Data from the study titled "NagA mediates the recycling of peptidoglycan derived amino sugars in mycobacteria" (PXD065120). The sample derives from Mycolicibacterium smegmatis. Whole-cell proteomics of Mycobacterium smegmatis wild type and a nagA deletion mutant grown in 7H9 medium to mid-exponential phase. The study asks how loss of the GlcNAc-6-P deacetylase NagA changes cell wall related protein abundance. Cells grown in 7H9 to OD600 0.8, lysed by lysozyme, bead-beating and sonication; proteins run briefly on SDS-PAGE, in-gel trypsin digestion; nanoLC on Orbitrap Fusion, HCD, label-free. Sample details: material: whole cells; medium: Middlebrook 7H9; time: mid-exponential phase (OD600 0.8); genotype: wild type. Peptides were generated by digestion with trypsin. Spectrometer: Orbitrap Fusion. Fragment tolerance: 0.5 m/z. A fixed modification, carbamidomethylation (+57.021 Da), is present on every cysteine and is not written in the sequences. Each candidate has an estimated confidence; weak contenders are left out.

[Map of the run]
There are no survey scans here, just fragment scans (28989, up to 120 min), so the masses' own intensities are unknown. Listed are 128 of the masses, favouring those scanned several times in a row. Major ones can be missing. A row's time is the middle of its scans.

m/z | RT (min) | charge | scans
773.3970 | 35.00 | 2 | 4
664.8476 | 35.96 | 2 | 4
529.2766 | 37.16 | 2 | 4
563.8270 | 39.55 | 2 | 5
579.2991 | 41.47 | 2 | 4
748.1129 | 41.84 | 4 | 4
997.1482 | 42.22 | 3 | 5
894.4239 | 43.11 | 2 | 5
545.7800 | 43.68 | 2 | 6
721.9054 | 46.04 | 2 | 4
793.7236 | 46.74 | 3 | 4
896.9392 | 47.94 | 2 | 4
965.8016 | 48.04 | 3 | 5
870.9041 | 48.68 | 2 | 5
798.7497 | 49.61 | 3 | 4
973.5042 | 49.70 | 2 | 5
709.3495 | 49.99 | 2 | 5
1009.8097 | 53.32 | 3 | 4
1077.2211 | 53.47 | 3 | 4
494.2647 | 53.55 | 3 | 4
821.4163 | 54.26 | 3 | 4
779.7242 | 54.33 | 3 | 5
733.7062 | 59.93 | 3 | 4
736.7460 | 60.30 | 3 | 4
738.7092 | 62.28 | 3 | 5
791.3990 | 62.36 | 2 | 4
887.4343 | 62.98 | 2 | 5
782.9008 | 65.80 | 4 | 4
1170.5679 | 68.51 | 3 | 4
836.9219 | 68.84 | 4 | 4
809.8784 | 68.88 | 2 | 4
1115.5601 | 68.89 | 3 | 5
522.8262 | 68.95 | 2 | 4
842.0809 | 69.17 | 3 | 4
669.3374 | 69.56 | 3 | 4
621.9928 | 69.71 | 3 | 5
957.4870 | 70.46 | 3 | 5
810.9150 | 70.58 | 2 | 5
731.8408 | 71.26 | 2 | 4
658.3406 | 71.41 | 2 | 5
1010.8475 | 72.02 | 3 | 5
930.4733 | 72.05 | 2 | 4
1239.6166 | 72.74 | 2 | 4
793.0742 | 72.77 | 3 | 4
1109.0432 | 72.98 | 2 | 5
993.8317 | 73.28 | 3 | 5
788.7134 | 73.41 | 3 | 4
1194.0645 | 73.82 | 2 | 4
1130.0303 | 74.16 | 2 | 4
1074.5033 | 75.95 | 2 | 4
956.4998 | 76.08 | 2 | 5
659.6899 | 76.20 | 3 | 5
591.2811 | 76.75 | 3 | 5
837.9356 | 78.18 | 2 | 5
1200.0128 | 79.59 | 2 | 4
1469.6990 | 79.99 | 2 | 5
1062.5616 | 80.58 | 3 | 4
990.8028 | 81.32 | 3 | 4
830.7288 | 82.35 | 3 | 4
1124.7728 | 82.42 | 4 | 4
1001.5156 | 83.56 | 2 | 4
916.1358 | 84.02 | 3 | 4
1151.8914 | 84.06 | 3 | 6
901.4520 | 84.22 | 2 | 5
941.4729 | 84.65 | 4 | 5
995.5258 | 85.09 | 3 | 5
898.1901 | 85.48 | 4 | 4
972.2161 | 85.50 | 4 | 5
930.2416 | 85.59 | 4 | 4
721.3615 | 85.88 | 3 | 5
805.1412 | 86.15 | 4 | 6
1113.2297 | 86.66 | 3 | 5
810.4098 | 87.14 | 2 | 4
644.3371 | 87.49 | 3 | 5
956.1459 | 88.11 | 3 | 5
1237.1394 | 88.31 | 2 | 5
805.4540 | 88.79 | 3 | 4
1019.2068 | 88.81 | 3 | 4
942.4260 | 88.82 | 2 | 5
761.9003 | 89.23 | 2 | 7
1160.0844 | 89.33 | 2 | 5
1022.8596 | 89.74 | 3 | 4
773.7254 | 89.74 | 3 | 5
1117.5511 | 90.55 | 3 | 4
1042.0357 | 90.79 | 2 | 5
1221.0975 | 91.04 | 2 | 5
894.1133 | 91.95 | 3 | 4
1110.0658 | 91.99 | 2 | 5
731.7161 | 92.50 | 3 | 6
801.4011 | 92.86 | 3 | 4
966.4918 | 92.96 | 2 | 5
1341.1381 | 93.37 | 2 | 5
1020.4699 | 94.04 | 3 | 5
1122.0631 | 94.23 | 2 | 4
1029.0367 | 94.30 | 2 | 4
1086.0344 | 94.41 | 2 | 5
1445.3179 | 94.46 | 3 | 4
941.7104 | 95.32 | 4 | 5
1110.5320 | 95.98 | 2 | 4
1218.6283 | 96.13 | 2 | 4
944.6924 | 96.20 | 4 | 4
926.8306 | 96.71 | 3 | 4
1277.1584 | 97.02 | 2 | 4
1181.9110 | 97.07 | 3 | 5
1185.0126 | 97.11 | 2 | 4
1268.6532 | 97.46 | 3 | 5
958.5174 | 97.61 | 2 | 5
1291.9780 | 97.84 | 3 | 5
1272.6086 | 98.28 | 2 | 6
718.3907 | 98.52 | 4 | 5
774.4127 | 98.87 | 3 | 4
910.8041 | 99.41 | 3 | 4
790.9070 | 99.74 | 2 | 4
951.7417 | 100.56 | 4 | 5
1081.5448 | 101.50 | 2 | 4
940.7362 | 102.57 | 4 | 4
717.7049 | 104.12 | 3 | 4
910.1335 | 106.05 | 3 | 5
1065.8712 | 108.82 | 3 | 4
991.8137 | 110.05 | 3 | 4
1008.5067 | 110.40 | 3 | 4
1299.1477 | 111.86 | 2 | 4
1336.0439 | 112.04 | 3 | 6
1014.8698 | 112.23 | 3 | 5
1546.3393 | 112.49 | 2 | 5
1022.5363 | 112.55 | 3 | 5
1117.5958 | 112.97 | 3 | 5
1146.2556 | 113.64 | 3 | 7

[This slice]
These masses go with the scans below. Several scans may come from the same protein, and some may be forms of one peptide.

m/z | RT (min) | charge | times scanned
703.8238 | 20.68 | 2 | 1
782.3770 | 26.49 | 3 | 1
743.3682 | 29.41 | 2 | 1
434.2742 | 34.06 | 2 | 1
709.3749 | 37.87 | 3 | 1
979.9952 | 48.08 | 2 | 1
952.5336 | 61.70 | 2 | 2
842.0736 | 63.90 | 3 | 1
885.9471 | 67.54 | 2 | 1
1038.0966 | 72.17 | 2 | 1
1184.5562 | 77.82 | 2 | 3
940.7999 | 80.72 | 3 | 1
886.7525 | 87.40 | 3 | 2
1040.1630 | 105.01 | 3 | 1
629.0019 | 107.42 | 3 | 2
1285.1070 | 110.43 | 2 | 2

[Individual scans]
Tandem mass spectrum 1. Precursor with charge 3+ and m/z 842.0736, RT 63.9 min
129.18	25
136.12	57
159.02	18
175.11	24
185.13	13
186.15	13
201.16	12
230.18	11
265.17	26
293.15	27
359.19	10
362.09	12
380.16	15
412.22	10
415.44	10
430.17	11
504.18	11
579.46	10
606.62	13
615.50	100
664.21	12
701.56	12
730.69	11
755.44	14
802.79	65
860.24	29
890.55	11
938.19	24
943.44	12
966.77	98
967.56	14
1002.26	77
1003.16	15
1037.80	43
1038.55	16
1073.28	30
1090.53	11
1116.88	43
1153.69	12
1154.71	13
Potential peptides:
- YESAAAGGVDTASDAPIAFGNDLRR (confidence 99%)
From: 3-ketoacyl-CoA thiolase (MSMEG_0373, A0QPE8)
Peak identities:
175.11: y1
615.50: y11++
802.79: y15++
860.24: y16++
938.19: y18++
966.77: y19++
1002.26: y20++
1037.80: y21++
1073.28: y22++
1116.88: y23++
293.15: b2
380.16: b3
362.09: b3-H2O
504.18: b5-H2O
265.17: a2
136.12: Y immonium

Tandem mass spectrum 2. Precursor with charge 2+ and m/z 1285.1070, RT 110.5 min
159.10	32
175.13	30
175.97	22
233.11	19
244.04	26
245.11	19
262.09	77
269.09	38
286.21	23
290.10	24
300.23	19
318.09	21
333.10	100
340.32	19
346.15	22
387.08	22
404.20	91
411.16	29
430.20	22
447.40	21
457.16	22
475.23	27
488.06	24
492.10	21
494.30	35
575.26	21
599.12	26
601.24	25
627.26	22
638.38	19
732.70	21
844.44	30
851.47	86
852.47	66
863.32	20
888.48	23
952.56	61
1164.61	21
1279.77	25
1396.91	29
Potential peptides:
- NM[Oxidation]AAAYDAGFFDDLVTPFLGVYR (confidence 99%)
From: 3-ketoacyl-CoA thiolase (MSMEG_0373, A0QPE8)
Peak identities:
175.13: y1
494.30: y4
851.47: y7
952.56: y8
1164.61: y10
1279.77: y11
262.09: b2
333.10: b3
404.20: b4
475.23: b5
638.38: b6
244.04: b2-H2O
387.08: b4-NH3
457.16: b5-H2O
863.32: b9-H2O

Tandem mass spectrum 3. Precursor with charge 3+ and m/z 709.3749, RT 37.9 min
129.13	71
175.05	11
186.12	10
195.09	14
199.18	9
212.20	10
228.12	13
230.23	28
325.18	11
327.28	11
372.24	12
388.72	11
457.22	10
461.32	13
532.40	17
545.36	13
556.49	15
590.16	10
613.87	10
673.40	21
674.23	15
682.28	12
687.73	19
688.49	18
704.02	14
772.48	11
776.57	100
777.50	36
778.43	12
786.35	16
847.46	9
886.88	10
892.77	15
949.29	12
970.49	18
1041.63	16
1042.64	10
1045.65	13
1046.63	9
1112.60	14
Potential peptides:
- TKLNVNGSSLAAGHPFAATGGR (confidence 99%)
From: 3-ketoacyl-CoA thiolase (MSMEG_0373, A0QPE8)
Peak identities:
175.05: y1
461.32: y5
532.40: y6
776.57: y8
970.49: y10
1041.63: y11
1112.60: y12
786.35: y17++
892.77: y19++
949.29: y20++
230.23: b2
556.49: b5
372.24: y4-H2O
212.20: b2-H2O
457.22: b4 or y9++
777.50: y8 13C
1042.64: y11 13C

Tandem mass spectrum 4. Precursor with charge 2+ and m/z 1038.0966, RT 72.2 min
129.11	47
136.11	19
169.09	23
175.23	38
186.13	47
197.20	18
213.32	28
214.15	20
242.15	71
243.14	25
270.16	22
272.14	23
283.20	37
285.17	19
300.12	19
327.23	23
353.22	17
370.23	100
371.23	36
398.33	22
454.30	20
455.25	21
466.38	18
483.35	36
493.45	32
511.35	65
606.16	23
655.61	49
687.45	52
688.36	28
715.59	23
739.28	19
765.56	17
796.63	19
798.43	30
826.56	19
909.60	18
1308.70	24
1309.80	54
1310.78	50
Potential peptides:
- LVGKLPASLGVEIPVNSEPR (confidence 90%)
From: 3-ketoacyl-CoA thiolase (MSMEG_0373, A0QPE8)
Peak identities:
175.23: y1
272.14: y2
798.43: y7
1309.80: y12
655.61: y12++
213.32: b2
270.16: b3
398.33: b4
511.35: b5
493.45: b5-H2O
242.15: a3
370.23: a4
483.35: a5
1310.78: y12 13C

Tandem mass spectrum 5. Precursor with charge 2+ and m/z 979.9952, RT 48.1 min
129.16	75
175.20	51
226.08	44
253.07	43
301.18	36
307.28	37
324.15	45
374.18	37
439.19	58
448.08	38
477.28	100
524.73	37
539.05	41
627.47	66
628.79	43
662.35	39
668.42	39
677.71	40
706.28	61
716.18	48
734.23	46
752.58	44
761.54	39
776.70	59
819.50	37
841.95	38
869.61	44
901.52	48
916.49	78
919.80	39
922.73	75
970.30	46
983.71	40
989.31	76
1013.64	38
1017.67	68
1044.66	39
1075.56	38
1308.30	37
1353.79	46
Potential peptides:
- WHDPAVHVQLLADSNTR (confidence 99%)
From: Antigen 85-C (MSMEG_6396, A0R621)
Peak identities:
175.20: y1
477.28: y4
1017.67: y9
627.47: y11++
324.15: b2
439.19: b3
706.28: b6

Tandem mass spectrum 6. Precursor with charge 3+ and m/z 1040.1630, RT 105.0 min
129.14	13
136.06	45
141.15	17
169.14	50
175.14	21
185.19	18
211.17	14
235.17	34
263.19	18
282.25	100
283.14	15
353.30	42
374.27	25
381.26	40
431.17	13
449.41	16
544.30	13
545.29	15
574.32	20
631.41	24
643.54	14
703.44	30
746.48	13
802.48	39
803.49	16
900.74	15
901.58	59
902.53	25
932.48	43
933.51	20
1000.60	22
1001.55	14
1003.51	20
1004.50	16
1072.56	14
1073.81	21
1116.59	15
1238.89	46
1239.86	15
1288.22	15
Potential peptides:
- AGDATMTAGNSTPLTDGASVALLAGEDWAQAR (confidence 90%)
From: 3-ketoacyl-CoA thiolase (MSMEG_0373, A0QPE8)
Peak identities:
175.14: y1
374.27: y3
631.41: y5
746.48: y6
932.48: y8
1003.51: y9
1116.59: y10
129.14: b2
933.51: y8 13C
1004.50: y9 13C

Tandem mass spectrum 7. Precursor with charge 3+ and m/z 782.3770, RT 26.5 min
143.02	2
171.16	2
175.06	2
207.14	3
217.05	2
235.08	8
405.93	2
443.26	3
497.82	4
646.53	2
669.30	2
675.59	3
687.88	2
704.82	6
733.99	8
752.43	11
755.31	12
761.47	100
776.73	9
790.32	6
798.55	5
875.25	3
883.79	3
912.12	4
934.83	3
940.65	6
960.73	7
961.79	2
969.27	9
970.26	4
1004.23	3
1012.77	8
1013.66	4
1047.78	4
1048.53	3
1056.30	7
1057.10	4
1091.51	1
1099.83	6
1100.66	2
Potential peptides:
- M[Oxidation]SSSGGGGIGFGSPRPSPNRPGGGR (confidence 99%)
From: ATP-dependent DNA helicase (pcrA, A0R3N3)
Peak identities:
175.06: y1
443.26: y5
798.55: y16++
883.79: y18++
912.12: y19++
940.65: y20++
969.27: y21++
1012.77: y22++
1056.30: y23++
1099.83: y24++
235.08: b2
217.05: b2-H2O
1048.53: b23-H2O++
207.14: a2
776.73: parent-H2O+++

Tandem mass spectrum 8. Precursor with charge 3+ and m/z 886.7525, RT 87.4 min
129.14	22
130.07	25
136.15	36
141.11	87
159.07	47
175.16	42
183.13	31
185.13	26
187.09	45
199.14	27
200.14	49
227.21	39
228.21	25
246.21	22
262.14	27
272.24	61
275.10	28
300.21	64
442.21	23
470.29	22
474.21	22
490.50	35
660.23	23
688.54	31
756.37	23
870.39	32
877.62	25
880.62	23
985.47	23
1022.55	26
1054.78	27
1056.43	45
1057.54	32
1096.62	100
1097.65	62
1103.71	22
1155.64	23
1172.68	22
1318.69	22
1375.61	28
Potential peptides:
- LWTDAGQGELIVGYVADNEHDEAR (confidence 90%)
From: ATP-dependent DNA helicase (pcrA, A0R3N3)
Peak identities:
175.16: y1
246.21: y2
756.37: y6
870.39: y7
985.47: y8
1056.43: y9
1155.64: y10
1318.69: y11
1375.61: y12
688.54: y12++
300.21: b2
272.24: a2
136.15: Y immonium
159.07: W immonium
1057.54: y9 13C

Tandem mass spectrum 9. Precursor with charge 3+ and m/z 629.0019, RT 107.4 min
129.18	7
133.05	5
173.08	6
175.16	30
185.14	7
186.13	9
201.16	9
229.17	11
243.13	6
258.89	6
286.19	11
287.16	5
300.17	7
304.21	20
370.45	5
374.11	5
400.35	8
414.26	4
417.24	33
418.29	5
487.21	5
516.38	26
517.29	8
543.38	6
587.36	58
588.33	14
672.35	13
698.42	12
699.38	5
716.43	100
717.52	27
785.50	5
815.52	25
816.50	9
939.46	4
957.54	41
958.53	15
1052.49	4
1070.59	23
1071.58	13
Potential peptides:
- GKLDEELGDLVEAVLER (confidence 99%)
From: ATP-dependent DNA helicase (pcrA, A0R3N3)
Peak identities:
175.16: y1
304.21: y2
417.24: y3
516.38: y4
258.89: y4++
587.36: y5
716.43: y6
815.52: y7
186.13: b2
414.26: b4
543.38: b5
672.35: b6
785.50: b7
957.54: b9
1070.59: b10
286.19: y2-H2O
400.35: y3-NH3
698.42: y6-H2O
939.46: b9-H2O
1052.49: b10-H2O
418.29: y3 13C
517.29: y4 13C
588.33: y5 13C
717.52: y6 13C
816.50: y7 13C
958.53: b9 13C
1071.58: b10 13C

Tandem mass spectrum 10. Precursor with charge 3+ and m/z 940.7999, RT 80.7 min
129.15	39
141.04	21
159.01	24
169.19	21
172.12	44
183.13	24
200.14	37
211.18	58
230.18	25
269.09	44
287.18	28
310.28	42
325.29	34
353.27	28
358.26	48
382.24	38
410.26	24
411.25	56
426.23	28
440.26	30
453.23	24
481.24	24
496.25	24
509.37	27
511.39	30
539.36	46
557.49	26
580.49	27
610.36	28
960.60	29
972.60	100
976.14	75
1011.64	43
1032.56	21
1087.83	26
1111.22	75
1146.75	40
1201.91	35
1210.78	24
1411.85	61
Potential peptides:
- GGALVIHDVFPNPDDGGQAPFHIYQR (confidence 60%)
- other (confidence 40%)
From: Secreted protein (MSMEI_6309, I7FN49), if the peptide is right
Peak identities:
960.60: y7
481.24: y7++
580.49: y9++
511.39: b6
382.24: b8++

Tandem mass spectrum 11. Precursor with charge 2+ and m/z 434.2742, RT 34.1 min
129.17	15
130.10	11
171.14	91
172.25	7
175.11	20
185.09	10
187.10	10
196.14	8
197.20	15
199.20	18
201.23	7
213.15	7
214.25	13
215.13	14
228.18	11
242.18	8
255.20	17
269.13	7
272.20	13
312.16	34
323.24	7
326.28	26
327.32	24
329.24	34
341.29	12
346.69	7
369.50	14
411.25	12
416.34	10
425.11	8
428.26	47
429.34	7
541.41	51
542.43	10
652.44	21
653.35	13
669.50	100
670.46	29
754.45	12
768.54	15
Potential peptides:
- VVQLVGPR (confidence 99%)
From: ATP-dependent DNA helicase (pcrA, A0R3N3)
Peak identities:
175.11: y1
272.20: y2
329.24: y3
428.26: y4
541.41: y5
669.50: y6
768.54: y7
199.20: b2
255.20: y2-NH3
411.25: y4-NH3
652.44: y6-NH3
171.14: a2
429.34: y4 13C
542.43: y5 13C
670.46: y6 13C

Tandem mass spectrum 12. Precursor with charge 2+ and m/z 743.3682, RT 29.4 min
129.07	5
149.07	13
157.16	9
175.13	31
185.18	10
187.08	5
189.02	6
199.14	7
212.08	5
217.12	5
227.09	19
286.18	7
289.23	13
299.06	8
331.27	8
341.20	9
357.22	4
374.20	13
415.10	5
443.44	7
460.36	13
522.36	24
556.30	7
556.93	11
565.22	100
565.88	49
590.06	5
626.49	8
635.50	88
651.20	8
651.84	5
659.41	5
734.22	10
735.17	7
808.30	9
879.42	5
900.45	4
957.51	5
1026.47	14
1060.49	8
Potential peptides:
- ALGDPNELSEERR (confidence 90%)
From: ATP-dependent DNA helicase (pcrA, A0R3N3)
Peak identities:
175.13: y1
331.27: y2
460.36: y3
565.22: y9++
185.18: b2
357.22: b4
1026.47: b10
659.41: y5-NH3
900.45: y7-H2O
556.30: y9-H2O++
879.42: b9-H2O
157.16: a2 or y1-H2O
734.22: parent-H2O++

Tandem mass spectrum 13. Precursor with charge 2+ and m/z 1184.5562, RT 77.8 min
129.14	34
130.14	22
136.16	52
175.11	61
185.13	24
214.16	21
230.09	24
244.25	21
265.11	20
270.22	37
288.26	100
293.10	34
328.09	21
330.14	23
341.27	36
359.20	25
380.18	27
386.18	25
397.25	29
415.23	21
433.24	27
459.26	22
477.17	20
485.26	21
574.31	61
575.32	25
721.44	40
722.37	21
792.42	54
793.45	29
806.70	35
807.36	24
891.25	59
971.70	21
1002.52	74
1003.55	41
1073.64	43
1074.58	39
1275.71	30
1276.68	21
Against scan 1, the neutral mass is about 156.10 Da lighter. Recurring here: that scan's b2, b3 and y1.
Potential peptides:
- YESAAAGGVDTASDAPIAFGNDLR (confidence 90%)
From: 3-ketoacyl-CoA thiolase (MSMEG_0373, A0QPE8)
Peak identities:
175.11: y1
288.26: y2
574.31: y5
721.44: y6
792.42: y7
1002.52: y9
1073.64: y10
1275.71: y12
293.10: b2
380.18: b3
270.22: y2-H2O
386.18: y3-NH3
433.24: b4-H2O
265.11: a2
722.37: y6 13C
793.45: y7 13C
1003.55: y9 13C
1276.68: y12 13C

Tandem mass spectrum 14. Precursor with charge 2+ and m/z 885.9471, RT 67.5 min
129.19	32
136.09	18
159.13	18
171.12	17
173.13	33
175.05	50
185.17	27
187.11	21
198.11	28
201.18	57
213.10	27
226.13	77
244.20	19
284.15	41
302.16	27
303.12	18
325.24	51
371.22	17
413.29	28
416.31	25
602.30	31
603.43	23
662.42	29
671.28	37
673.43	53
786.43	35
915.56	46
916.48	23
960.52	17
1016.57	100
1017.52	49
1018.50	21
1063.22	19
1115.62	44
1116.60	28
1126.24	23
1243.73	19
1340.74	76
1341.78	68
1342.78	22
Potential peptides:
- AETEPQVTELAGELQR (confidence 99%)
From: Transcriptional regulator, MarR family (MSMEI_6726, I7GBY6)
Peak identities:
175.05: y1
416.31: y3
602.30: y5
673.43: y6
786.43: y7
915.56: y8
1016.57: y9
1115.62: y10
1243.73: y11
1340.74: y12
671.28: y12++
201.18: b2
302.16: b3
284.15: b3-H2O
413.29: b4-H2O
173.13: a2
916.48: y8 13C
1017.52: y9 13C
1116.60: y10 13C
1341.78: y12 13C

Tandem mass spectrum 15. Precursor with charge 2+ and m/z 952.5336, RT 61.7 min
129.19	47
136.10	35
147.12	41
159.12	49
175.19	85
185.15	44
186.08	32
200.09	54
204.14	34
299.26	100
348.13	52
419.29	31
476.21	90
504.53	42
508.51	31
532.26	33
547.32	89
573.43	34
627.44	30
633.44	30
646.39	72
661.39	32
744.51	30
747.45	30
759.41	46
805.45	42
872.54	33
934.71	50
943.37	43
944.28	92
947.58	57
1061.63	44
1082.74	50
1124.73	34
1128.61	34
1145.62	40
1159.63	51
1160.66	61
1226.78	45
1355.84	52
Potential peptides:
- QAVLHEGSPLLIVAGAGSGK (confidence 99%)
From: ATP-dependent DNA helicase (pcrA, A0R3N3)
Peak identities:
147.12: y1
204.14: y2
348.13: y4
419.29: y5
476.21: y6
547.32: y7
646.39: y8
759.41: y9
872.54: y10
1082.74: y12
1226.78: y14
1355.84: y15
200.09: b2
299.26: b3
1145.62: b11
573.43: b11++
129.19: y1-H2O
661.39: b6-NH3
805.45: b8-NH3
943.37: parent-H2O++

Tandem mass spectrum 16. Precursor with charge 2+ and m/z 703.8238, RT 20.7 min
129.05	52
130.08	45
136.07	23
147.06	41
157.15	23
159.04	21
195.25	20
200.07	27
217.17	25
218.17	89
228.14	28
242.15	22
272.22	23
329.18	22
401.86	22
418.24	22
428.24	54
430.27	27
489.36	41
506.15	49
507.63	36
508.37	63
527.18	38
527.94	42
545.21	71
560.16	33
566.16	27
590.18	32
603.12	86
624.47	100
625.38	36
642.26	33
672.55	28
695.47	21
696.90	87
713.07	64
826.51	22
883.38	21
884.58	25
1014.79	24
Potential peptides:
- TGMSM[Oxidation]GEHAAVTAK (confidence 50%)
- TGM[Oxidation]SMGEHAAVTAK (confidence 45%)
From: 3-ketoacyl-CoA thiolase (MSMEG_0373, A0QPE8)
Peak identities for the first candidate:
147.06: y1
218.17: y2
418.24: y4
489.36: y5
560.16: y6
826.51: y8
883.38: y9
159.04: b2
129.05: y1-H2O
200.07: y2-H2O
272.22: b3-H2O
506.15: b5-H2O

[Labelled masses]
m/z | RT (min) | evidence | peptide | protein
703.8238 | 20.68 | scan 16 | TGMSM[Oxidation]GEHAAVTAK (site uncertain) | 3-ketoacyl-CoA thiolase (A0QPE8)
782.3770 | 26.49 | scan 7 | M[Oxidation]SSSGGGGIGFGSPRPSPNRPGGGR | pcrA
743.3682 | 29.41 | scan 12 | ALGDPNELSEERR | pcrA
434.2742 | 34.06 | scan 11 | VVQLVGPR | pcrA
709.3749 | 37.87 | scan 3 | TKLNVNGSSLAAGHPFAATGGR | 3-ketoacyl-CoA thiolase (A0QPE8)
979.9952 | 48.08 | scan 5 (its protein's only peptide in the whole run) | WHDPAVHVQLLADSNTR | Antigen 85-C (A0R621) (rests on one peptide)
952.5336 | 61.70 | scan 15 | QAVLHEGSPLLIVAGAGSGK | pcrA
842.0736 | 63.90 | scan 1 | YESAAAGGVDTASDAPIAFGNDLRR | 3-ketoacyl-CoA thiolase (A0QPE8)
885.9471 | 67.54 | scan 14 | AETEPQVTELAGELQR | Transcriptional regulator, MarR family (I7GBY6)
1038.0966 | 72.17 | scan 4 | LVGKLPASLGVEIPVNSEPR | 3-ketoacyl-CoA thiolase (A0QPE8)
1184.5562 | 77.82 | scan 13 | YESAAAGGVDTASDAPIAFGNDLR | 3-ketoacyl-CoA thiolase (A0QPE8)
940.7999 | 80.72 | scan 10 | GGALVIHDVFPNPDDGGQAPFHIYQR (uncertain) | Secreted protein (I7FN49), if the peptide is right
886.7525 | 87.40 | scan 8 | LWTDAGQGELIVGYVADNEHDEAR | pcrA
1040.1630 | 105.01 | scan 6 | AGDATMTAGNSTPLTDGASVALLAGEDWAQAR | 3-ketoacyl-CoA thiolase (A0QPE8)
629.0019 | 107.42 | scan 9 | GKLDEELGDLVEAVLER | pcrA
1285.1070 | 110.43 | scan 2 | NM[Oxidation]AAAYDAGFFDDLVTPFLGVYR | 3-ketoacyl-CoA thiolase (A0QPE8)

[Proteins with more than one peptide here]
- Scans 1, 2, 3, 4, 6, 13 and 16: 7 peptides of 3-ketoacyl-CoA thiolase (MSMEG_0373, A0QPE8). These scans cover residues 112-136, 153-186, 205-227, 251-282 and 371-392 of its 432 residues.
- Scans 7, 8, 9, 11, 12 and 15: 6 peptides of ATP-dependent DNA helicase (pcrA, A0R3N3). These scans cover residues 26-45, 84-91, 332-355, 497-513, 628-640 and 702-726 of its 783 residues.